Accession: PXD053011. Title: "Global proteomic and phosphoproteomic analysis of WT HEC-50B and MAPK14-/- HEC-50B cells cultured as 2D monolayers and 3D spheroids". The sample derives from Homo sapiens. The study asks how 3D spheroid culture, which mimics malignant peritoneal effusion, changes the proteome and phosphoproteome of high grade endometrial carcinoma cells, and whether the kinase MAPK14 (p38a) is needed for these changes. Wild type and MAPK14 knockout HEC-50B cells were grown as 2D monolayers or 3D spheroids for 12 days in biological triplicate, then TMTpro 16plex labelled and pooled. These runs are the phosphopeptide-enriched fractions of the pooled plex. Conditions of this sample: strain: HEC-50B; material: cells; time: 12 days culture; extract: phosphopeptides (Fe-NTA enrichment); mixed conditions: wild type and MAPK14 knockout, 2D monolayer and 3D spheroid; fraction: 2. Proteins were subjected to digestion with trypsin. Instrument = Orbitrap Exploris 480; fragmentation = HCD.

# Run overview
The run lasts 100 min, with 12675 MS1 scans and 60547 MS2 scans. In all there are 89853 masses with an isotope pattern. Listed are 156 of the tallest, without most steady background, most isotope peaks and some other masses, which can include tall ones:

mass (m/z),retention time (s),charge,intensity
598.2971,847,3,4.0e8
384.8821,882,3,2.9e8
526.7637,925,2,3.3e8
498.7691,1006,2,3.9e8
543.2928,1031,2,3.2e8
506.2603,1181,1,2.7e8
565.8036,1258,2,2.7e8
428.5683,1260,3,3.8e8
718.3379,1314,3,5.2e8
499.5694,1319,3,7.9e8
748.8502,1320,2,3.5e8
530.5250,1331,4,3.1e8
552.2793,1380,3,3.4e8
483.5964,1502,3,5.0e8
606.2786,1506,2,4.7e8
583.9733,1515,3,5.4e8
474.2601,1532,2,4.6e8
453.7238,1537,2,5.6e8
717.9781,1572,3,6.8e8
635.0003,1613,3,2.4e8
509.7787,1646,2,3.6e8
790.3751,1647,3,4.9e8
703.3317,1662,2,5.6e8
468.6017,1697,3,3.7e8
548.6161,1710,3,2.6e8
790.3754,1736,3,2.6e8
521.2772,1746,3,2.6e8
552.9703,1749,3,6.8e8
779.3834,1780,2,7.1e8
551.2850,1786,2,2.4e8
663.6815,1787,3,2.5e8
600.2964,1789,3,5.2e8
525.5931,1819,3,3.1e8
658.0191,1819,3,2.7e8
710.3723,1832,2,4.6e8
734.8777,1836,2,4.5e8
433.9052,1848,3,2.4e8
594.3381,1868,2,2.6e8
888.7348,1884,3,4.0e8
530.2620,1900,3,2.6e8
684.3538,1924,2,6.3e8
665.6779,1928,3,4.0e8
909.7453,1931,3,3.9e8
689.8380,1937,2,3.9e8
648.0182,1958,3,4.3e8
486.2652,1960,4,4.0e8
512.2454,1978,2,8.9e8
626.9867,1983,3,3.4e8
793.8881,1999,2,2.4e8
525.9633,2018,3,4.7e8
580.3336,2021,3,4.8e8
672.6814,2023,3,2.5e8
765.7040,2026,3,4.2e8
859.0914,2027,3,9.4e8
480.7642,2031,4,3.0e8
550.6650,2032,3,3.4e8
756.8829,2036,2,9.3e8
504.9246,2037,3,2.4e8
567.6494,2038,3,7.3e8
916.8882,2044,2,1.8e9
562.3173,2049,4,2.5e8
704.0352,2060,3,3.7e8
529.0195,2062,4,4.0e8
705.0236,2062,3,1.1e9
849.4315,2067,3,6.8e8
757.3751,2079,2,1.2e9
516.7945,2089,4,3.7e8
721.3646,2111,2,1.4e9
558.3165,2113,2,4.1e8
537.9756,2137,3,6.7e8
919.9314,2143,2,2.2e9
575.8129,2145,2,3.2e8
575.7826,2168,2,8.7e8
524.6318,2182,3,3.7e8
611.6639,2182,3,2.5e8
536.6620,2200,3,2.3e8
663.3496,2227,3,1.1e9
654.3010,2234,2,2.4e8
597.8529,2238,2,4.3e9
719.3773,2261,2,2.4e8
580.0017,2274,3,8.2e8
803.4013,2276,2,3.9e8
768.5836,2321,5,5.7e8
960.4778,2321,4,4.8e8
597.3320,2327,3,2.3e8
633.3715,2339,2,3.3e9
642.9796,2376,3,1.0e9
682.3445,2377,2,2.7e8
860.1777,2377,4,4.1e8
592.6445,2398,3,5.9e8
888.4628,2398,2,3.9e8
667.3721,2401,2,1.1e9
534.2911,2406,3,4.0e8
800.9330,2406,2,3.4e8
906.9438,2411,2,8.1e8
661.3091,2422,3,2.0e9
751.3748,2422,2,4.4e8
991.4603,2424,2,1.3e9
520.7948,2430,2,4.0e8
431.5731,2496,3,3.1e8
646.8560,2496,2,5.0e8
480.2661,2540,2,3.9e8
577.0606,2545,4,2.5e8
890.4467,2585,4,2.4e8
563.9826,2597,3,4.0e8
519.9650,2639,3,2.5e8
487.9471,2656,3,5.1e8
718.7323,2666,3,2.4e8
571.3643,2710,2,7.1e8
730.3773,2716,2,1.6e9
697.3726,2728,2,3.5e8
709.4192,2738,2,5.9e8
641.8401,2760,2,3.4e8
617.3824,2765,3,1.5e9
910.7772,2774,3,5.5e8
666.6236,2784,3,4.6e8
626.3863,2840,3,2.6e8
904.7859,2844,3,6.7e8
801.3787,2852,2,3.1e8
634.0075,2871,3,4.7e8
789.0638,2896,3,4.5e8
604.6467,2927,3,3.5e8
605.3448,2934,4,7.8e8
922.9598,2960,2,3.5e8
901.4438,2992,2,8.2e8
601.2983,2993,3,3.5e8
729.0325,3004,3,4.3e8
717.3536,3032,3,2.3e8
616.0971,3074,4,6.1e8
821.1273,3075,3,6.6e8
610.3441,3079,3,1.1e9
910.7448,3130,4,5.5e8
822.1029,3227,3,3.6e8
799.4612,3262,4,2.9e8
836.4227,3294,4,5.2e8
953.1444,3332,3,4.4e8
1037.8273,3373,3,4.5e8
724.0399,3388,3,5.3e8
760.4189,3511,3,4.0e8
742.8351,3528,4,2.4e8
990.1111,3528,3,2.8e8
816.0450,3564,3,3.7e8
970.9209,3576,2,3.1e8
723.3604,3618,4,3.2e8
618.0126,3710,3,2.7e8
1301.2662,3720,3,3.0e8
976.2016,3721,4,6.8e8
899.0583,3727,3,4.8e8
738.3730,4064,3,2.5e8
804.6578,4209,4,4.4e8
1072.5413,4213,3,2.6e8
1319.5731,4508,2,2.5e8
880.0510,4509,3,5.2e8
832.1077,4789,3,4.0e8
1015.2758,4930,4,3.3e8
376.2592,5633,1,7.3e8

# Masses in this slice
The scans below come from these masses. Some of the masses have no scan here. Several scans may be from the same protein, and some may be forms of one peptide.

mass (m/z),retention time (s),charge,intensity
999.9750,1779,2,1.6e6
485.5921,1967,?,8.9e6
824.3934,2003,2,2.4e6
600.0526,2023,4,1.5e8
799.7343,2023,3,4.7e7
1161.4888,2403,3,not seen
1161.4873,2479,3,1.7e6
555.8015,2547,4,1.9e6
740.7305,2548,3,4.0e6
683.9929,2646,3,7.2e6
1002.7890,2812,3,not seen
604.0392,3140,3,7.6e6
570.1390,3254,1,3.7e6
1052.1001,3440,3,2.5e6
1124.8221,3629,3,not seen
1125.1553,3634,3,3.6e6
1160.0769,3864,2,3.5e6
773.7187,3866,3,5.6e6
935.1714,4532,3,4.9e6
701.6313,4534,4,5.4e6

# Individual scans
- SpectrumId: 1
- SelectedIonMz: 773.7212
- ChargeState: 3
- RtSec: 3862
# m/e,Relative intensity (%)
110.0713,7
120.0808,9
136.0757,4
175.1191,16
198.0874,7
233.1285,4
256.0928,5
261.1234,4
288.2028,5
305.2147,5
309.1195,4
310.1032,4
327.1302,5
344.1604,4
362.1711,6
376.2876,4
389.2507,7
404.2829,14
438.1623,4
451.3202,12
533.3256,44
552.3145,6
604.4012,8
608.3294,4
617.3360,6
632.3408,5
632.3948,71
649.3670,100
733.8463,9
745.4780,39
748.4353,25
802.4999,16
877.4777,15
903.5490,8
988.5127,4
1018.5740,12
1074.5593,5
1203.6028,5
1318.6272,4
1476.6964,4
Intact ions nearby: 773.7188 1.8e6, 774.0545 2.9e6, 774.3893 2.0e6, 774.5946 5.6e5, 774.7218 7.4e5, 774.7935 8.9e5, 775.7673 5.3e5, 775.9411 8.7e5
ID: (+304.21)-VEVIGTDES(+79.97)QEVPYTIR
Reliability: confident
Other contenders: none in contention
Interpreted peaks: y5 = 649.37, b3 = 632.39, b2 = 533.33, b4 = 745.48, y6 = 748.44, y1 = 175.12, b5 = 802.50, y7 = 877.48, b1 = 404.28, b7 = 1018.57, b6 = 903.55, a3 = 604.40, y3 = 389.25, int(PYT) = 362.17, y4 = 552.31, whole tag = 305.21, y10-98 = 1203.60, y9-98 = 1074.56, y5-17 = 632.34, y2 = 288.20, Y immonium = 136.08, int(PY-28) = 233.13, int(PYT-18) = 344.16, int(PY) = 261.12, a1 = 376.29, y11-98 = 1318.63, y13-98 = 1476.70, y8-17 = 988.51

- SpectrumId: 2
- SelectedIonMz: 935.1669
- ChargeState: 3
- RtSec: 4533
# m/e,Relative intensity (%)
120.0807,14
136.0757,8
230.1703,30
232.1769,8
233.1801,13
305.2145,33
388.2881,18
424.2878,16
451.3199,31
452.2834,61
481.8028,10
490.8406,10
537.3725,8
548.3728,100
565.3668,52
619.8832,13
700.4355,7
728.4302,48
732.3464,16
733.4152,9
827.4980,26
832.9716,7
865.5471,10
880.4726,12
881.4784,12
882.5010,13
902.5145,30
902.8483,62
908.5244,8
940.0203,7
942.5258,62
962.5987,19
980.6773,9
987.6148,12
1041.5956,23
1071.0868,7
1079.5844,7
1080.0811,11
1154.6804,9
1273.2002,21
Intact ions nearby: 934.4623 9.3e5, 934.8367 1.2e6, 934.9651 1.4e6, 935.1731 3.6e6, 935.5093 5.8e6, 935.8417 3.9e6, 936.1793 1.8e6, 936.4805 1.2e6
ID: (+304.21)-FIYVDVLS(+79.97)EDEEK(+304.21)PK(+304.21)
Reliability: probable
Other contenders: none in contention
Interpreted peaks: y2 = 548.37, precursor-98^3+ M+1 = 902.85, b5 = 942.53, b1 = 452.28, b2 = 565.37, b3 = 728.43, whole tag = 305.21, y1 = 451.32, precursor-98^3+ = 902.51, b4 = 827.50, b6 = 1041.60, a1 = 424.29, F immonium = 120.08, y10-98^2+ = 882.50, y5^2+ = 619.88, b13-98^2+ M+1 = 1080.08, y3^2+ = 490.84, b7 = 1154.68, y3 = 980.68, Y immonium = 136.08, a2 = 537.37, a3 = 700.44, y13-98^2+ = 1071.09, y9-98^2+ = 832.97, y11-98^2+ = 940.02, b13-98^2+ = 1079.58

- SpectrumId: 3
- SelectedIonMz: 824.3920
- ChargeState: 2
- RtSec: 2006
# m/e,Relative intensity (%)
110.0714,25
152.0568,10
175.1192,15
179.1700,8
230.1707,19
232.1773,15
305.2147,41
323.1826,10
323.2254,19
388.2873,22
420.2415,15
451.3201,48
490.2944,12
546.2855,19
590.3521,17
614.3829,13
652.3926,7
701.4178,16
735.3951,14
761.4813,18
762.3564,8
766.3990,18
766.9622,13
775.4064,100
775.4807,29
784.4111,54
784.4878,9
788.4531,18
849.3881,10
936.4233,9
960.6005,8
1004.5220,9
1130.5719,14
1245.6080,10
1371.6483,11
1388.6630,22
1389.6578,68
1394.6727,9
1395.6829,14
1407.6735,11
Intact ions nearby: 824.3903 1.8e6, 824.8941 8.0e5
ID: (+304.21)-DGS(+79.97)SESSYK(+304.21)
Reliability: confident
Other contenders: none in contention
Interpreted peaks: precursor-98^2+ = 775.41, y1 = 451.32, whole tag = 305.21, b3-98 = 546.29, y4 = 788.45, y3 = 701.42, b1 = 420.24, y8-98 = 1130.57, y2 = 614.38, b6-98 = 849.39, y6 = 1004.52, b7-98 = 936.42, b5-98 = 762.36

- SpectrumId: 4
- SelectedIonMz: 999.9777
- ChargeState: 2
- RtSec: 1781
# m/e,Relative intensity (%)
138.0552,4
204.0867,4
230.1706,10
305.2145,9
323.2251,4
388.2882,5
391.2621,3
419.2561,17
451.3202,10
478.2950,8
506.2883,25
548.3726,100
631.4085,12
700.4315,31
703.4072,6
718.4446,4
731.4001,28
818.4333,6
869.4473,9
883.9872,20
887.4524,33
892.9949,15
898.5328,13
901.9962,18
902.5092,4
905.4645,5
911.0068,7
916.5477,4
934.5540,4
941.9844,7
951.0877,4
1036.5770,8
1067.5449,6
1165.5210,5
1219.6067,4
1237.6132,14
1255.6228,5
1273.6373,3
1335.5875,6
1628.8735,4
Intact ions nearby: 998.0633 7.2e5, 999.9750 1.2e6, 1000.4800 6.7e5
ID: (+304.21)-NSPQSS(+79.97)PTST(+79.97)PK(+304.21)
Reliability: probable
Other contenders: (+304.21)-NSPQSSPT(+79.97)ST(+79.97)PK(+304.21), unlikely
Interpreted peaks (best match): y2 = 548.37, b6-98 = 887.45, b4 = 731.40, b2 = 506.29, b1 = 419.26, y3-98 = 631.41, y1 = 451.32, whole tag = 305.21, a2 = 478.30, a4 = 703.41, b5 = 818.43, b8-18 = 1165.52, y4-98 = 718.44, y6-98 = 916.55, a1 = 391.26

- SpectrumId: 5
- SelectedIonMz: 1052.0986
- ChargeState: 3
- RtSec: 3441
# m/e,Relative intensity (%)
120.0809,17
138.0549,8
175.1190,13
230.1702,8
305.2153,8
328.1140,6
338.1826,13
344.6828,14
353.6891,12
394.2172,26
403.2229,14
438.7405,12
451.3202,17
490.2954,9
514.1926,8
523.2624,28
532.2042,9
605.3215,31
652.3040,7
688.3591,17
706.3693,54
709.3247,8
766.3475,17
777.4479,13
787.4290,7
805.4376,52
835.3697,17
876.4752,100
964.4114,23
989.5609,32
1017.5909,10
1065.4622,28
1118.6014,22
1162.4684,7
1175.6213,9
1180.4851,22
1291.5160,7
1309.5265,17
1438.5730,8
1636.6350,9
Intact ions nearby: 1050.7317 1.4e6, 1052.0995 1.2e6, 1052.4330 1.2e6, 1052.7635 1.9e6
ID: (+304.21)-GQDTVAIEGFT(+79.97)DEEDTES(+79.97)GGEGQYR
Reliability: confident
Other contenders: none in contention
Interpreted peaks: b6 = 876.48, b4 = 706.37, b5 = 805.44, b7 = 989.56, b3 = 605.32, y4 = 523.26, y10-98 = 1065.46, y9-98 = 964.41, b8 = 1118.60, y11-98 = 1180.49, y7 = 766.35, b4-18 = 688.36, y8-98 = 835.37, y12-98 = 1309.53, F immonium = 120.08, y2 = 338.18, a5 = 777.45, y1 = 175.12, b9 = 1175.62, b2 = 490.30, y13-98 = 1438.57, whole tag = 305.22, y6 = 709.32, b5-18 = 787.43, y5 = 652.30

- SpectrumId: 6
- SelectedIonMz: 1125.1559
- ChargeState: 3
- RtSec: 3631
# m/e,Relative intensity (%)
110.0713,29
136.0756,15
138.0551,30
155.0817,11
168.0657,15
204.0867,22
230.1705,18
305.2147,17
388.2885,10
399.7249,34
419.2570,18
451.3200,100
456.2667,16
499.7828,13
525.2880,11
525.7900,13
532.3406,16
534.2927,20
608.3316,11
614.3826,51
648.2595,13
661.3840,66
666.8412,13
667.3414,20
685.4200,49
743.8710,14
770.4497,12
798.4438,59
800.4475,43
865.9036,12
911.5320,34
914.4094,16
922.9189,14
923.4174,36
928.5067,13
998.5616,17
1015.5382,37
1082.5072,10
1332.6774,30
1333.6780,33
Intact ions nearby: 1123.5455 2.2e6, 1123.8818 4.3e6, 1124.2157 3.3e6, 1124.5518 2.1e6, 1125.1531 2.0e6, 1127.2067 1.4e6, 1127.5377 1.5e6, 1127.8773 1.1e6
ID: (+304.21)-NLEHLSS(+79.97)FSS(+79.97)DEDDPGYSQDAYK(+304.21) with an M+1 precursor
Reliability: possible
Other contenders: (+304.21)-NLEHLSS(+79.97)FS(+79.97)SDEDDPGYSQDAYK(+304.21) with an M+1 precursor, possible; (+304.21)-NLEHLSSFS(+79.97)S(+79.97)DEDDPGYSQDAYK(+304.21) with an M+1 precursor, unlikely
Interpreted peaks (best match): y1 = 451.32, b3 = 661.38, b4 = 798.44, y2 = 614.38, y3 = 685.42, y4 = 800.45, y6 = 1015.54, b4^2+ = 399.72, b5 = 911.53, y9 M+1 = 1333.68, y9 = 1332.68, H immonium = 110.07, b7-98^2+ = 534.29, y9^2+ M+1 = 667.34, b1 = 419.26, b6 = 998.56, whole tag = 305.21, b2 = 532.34, b5^2+ = 456.27, Y immonium = 136.08, b6^2+ = 499.78, y5 = 928.51, int(PGYSQD) = 648.26, y9^2+ = 666.84, a4 = 770.45, int(PG) = 155.08

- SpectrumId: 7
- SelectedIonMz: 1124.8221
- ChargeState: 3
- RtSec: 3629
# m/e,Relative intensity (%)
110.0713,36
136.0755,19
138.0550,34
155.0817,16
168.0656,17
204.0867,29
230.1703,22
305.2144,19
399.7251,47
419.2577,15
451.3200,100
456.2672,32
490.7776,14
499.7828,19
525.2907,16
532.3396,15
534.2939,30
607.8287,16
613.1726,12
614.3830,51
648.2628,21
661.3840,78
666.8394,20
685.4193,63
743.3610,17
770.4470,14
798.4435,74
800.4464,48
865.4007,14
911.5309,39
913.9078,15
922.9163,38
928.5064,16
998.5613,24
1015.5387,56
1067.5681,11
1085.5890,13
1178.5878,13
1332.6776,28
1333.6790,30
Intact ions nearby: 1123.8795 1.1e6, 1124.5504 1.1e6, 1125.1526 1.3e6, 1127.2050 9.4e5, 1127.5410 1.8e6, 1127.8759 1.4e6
ID: (+304.21)-NLEHLSS(+79.97)FS(+79.97)SDEDDPGYSQDAYK(+304.21)
Reliability: possible
Other contenders: (+304.21)-NLEHLSS(+79.97)FSS(+79.97)DEDDPGYSQDAYK(+304.21), possible; (+304.21)-NLEHLSSFS(+79.97)S(+79.97)DEDDPGYSQDAYK(+304.21), unlikely
Interpreted peaks (best match): y1 = 451.32, b3 = 661.38, b4 = 798.44, y3 = 685.42, y6 = 1015.54, y2 = 614.38, y4 = 800.45, b4^2+ = 399.73, b5 = 911.53, H immonium = 110.07, b5^2+ = 456.27, b7-98^2+ = 534.29, y9 M+1 = 1333.68, y9 = 1332.68, b6 = 998.56, int(PGYSQD) = 648.26, y9^2+ = 666.84, Y immonium = 136.08, whole tag = 305.21, b6^2+ = 499.78, b8-98^2+ = 607.83, y5 = 928.51, int(PG) = 155.08, b2 = 532.34, b1 = 419.26, b6-18^2+ = 490.78, a4 = 770.45

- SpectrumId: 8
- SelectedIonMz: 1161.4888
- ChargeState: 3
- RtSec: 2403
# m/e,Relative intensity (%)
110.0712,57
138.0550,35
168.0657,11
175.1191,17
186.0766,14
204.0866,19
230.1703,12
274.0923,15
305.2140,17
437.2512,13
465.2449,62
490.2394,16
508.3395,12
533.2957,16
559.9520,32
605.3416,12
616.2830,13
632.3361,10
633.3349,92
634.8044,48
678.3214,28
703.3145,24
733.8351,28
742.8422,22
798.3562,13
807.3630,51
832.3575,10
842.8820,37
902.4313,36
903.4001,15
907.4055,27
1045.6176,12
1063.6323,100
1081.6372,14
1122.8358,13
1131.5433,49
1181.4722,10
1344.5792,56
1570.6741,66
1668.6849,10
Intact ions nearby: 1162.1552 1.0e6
ID: (+304.21)-C(+57.02)PAPGDTQHSEEAEPEPSQEAESGS(+79.97)WER with an M+1 precursor
Reliability: probable
Other contenders: (+304.21)-C(+57.02)PAPGDTQHSEEAEPEPSQEAES(+79.97)GSWER with an M+1 precursor, unlikely
Interpreted peaks (best match): b3 = 633.33, y14-98 = 1570.67, b1 = 465.24, H immonium = 110.07, y12-98 = 1344.58, b12^2+ = 807.36, b8 = 1131.54, b9^2+ = 634.80, b13^2+ = 842.88, b6 = 902.43, b10^2+ = 678.32, b11-18^2+ = 733.84, b14^2+ = 907.41, y6-98 = 703.31, b11^2+ = 742.84, whole tag = 305.21, y1 = 175.12, y3 = 490.24, y8-98 = 903.40, a1 = 437.25, y5-98 = 616.28, b12-18^2+ = 798.36, a3 = 605.34, y7-98 = 832.36

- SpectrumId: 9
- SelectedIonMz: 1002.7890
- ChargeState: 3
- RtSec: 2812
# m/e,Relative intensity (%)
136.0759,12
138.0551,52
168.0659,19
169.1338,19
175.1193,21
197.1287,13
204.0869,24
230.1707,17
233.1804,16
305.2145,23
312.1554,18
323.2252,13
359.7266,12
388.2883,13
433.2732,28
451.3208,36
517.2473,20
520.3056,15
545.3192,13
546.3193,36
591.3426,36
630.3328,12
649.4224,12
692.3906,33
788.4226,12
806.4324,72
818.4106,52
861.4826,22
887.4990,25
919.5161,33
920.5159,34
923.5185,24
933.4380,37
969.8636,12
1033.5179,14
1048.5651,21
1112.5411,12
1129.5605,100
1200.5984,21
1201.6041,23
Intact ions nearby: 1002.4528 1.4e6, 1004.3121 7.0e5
ID: (+304.21)-QSATNLESEEDS(+79.97)EAPVDSTLNNNR with an M+2 precursor
Reliability: possible
Other contenders: (+304.21)-QSATNLES(+79.97)EEDSEAPVDSTLNNNR with an M+2 precursor, possible
Interpreted peaks (best match): y10 = 1129.56, b5 = 806.43, y7 = 818.41, y8 = 933.44, b3 = 591.34, b6 M+1 = 920.52, b4 = 692.39, b6 = 919.52, b1 = 433.27, y11 M+1 = 1201.60, whole tag = 305.21, y11 = 1200.60, y1 = 175.12, b7 = 1048.57, y4 = 517.25, int(PV-28) = 169.13, int(PVD) = 312.16, b2 = 520.31, int(PV) = 197.13, y5 = 630.33, y10-17 = 1112.54, b5-18 = 788.42

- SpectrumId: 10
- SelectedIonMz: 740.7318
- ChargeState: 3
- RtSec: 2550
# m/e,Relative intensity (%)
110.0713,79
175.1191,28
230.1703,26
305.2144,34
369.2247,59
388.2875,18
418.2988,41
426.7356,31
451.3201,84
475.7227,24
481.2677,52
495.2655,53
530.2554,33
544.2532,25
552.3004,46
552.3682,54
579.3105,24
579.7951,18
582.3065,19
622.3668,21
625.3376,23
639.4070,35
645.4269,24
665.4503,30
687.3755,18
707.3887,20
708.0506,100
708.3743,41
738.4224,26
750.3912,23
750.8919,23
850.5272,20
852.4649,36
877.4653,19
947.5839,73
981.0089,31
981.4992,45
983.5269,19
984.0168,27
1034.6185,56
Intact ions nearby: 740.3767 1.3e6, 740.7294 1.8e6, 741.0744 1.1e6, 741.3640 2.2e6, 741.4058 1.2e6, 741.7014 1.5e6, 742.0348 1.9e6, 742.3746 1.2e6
ID: (+304.21)-S(+79.97)NHLNHVSPGQLTK(+304.21)
Reliability: confident
Other contenders: none in contention
Interpreted peaks: y1 = 451.32, H immonium = 110.07, y6 = 947.58, y7 = 1034.62, y2 = 552.37, b6-98^2+ = 495.27, b5-98 = 852.46, whole tag = 305.21, b5-98^2+ = 426.74, y3 = 665.45, b4-98 = 738.42, b6^2+ = 544.25, b5^2+ = 475.72, b3-98 = 625.34, y5 = 850.53

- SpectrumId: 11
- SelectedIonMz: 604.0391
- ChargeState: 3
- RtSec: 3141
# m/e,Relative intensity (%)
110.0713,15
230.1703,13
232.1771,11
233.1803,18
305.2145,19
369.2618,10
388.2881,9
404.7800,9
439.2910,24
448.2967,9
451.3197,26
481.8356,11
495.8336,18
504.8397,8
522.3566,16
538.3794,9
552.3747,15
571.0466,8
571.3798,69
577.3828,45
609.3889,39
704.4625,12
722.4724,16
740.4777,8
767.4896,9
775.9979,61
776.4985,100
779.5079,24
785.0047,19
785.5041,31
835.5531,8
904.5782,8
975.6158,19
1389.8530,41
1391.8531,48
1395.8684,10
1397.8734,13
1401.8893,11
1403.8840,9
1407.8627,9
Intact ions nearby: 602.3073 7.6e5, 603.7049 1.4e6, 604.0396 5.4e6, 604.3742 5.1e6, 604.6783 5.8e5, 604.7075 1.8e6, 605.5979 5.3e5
ID: (+304.21)-K(+304.21)AS(+79.97)LLSAK(+304.21)
Reliability: confident
Other contenders: none in contention
Interpreted peaks: precursor-98^3+ = 571.38, y3 = 609.39, y1 = 451.32, b3-98^2+ = 439.29, y7-98 = 975.62, whole tag = 305.21, b4-98^2+ = 495.83, y2 = 522.36, y4 = 722.47, b5-98^2+ = 552.37, y4-18 = 704.46, b1^2+ = 369.26, b2^2+ = 404.78, y6-98 = 904.58, y5 = 835.55

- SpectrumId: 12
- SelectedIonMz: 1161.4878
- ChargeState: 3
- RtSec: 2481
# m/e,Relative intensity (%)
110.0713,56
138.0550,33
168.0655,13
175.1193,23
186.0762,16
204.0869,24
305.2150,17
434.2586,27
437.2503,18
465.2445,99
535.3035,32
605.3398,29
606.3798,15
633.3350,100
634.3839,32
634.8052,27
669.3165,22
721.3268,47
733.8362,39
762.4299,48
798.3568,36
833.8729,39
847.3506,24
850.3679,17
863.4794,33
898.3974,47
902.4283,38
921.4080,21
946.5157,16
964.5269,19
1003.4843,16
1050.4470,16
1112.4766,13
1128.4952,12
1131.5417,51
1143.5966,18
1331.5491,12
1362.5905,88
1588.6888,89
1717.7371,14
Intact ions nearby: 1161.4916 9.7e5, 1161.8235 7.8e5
ID: (+304.21)-C(+57.02)PAPGDTQHS(+79.97)EEAEPEPSQEAESGSWER with an M+1 precursor
Reliability: confident
Other contenders: none in contention
Interpreted peaks: b3 = 633.34, b1 = 465.24, y14 = 1588.69, y12 = 1362.59, H immonium = 110.07, b8 = 1131.54, b14-98^2+ = 898.40, y6 = 721.33, b11-98^2+ = 733.84, b13-98^2+ = 833.87, b6 = 902.43, b12-98^2+ = 798.36, a3 = 605.34, b9^2+ = 634.81, b12^2+ = 847.35, y1 = 175.12, b10-98^2+ = 669.32, y8 = 921.41, a1 = 437.25, y7 = 850.37, whole tag = 305.22, b7 = 1003.48, y9 = 1050.45, y15 = 1717.74, precursor-98^3+ = 1128.50

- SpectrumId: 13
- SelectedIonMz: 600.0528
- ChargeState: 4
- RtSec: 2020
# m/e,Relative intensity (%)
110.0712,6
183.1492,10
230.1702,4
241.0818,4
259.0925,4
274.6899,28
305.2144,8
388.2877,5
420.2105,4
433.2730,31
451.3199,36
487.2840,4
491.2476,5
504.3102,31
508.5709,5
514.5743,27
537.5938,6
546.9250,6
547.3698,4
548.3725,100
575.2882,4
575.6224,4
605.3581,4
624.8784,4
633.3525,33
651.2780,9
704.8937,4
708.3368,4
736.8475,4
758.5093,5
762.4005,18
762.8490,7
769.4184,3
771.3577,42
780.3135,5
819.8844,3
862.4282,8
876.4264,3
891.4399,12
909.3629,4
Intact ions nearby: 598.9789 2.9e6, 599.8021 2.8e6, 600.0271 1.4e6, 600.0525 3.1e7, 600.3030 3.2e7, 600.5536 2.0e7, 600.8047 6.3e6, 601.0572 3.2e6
ID: (+304.21)-QAEEEC(+57.02)AHRGS(+79.97)PLPK(+304.21)
Reliability: confident
Other contenders: none in contention
Interpreted peaks: y2 = 548.37, b11-98^2+ = 771.36, y1 = 451.32, b3 = 633.35, b1 = 433.27, b2 = 504.31, y2^2+ = 274.69, b4 = 762.40, b5 = 891.44, whole tag = 305.21, H immonium = 110.07, y4 = 758.51, int(EE-18) = 241.08, y10-98^2+ = 704.89, b9^2+ = 708.34, int(EE) = 259.09, b10^2+ = 736.85, a3 = 605.36, b2-17 = 487.28, y9-98^2+ = 624.88, b12-98^2+ = 819.88, b13-98^2+ = 876.43, y11-98^2+ = 769.42

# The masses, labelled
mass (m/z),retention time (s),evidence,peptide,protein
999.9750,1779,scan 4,(+304.21)-NSPQSS(+79.97)PTST(+79.97)PK(+304.21) (site uncertain),IVNS1ABP
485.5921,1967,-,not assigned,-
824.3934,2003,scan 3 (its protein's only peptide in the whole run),(+304.21)-DGS(+79.97)SESSYK(+304.21),MUC5AC (rests on one peptide)
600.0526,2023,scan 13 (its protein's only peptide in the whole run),(+304.21)-QAEEEC(+57.02)AHRGS(+79.97)PLPK(+304.21),DNTTIP1 (rests on one peptide)
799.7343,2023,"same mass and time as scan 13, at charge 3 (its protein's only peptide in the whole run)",(+304.21)-QAEEEC(+57.02)AHRGS(+79.97)PLPK(+304.21),DNTTIP1 (rests on one peptide)
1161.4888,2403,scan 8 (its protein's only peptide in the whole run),(+304.21)-C(+57.02)PAPGDTQHSEEAEPEPSQEAESGS(+79.97)WER with an M+1 precursor (site uncertain),MUC5AC (rests on one peptide)
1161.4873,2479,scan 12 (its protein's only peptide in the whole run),(+304.21)-C(+57.02)PAPGDTQHS(+79.97)EEAEPEPSQEAESGSWER with an M+1 precursor,MUC5AC (rests on one peptide)
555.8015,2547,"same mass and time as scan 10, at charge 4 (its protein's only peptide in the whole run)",(+304.21)-S(+79.97)NHLNHVSPGQLTK(+304.21),CCNYL1 (rests on one peptide)
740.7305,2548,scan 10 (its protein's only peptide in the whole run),(+304.21)-S(+79.97)NHLNHVSPGQLTK(+304.21),CCNYL1 (rests on one peptide)
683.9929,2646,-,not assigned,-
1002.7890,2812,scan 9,(+304.21)-QSATNLESEEDS(+79.97)EAPVDSTLNNNR with an M+2 precursor (site uncertain),QSER1
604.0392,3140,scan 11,(+304.21)-K(+304.21)AS(+79.97)LLSAK(+304.21),SASH1
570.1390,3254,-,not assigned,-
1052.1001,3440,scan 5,(+304.21)-GQDTVAIEGFT(+79.97)DEEDTES(+79.97)GGEGQYR,QSER1
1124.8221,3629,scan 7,(+304.21)-NLEHLSS(+79.97)FS(+79.97)SDEDDPGYSQDAYK(+304.21) (site uncertain),QSER1
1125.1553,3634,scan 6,(+304.21)-NLEHLSS(+79.97)FSS(+79.97)DEDDPGYSQDAYK(+304.21) with an M+1 precursor (site uncertain),QSER1
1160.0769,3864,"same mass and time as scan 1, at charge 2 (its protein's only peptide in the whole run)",(+304.21)-VEVIGTDES(+79.97)QEVPYTIR,MUC5AC (rests on one peptide)
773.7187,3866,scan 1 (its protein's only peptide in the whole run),(+304.21)-VEVIGTDES(+79.97)QEVPYTIR,MUC5AC (rests on one peptide)
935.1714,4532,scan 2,(+304.21)-FIYVDVLS(+79.97)EDEEK(+304.21)PK(+304.21),SASH1
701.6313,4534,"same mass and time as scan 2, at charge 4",(+304.21)-FIYVDVLS(+79.97)EDEEK(+304.21)PK(+304.21),SASH1

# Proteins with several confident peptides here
- Scans 1, 3, 8 and 12: 3 peptides of Mucin-5AC (MUC5AC, P98088). These scans cover residues 29-37, 980-996 and 5619-5646 of its 5654 residues.
- Scans 2 and 11: 2 peptides of SAM and SH3 domain-containing protein 1 (SASH1, O94885). These scans cover residues 607-621 and 741-748 of its 1247 residues.
- Scans 5, 6, 7 and 9: 3 peptides of Glutamine and serine-rich protein 1 (QSER1, Q2KHR3). These scans cover residues 980-1003, 1222-1244 and 1331-1355 of its 1735 residues.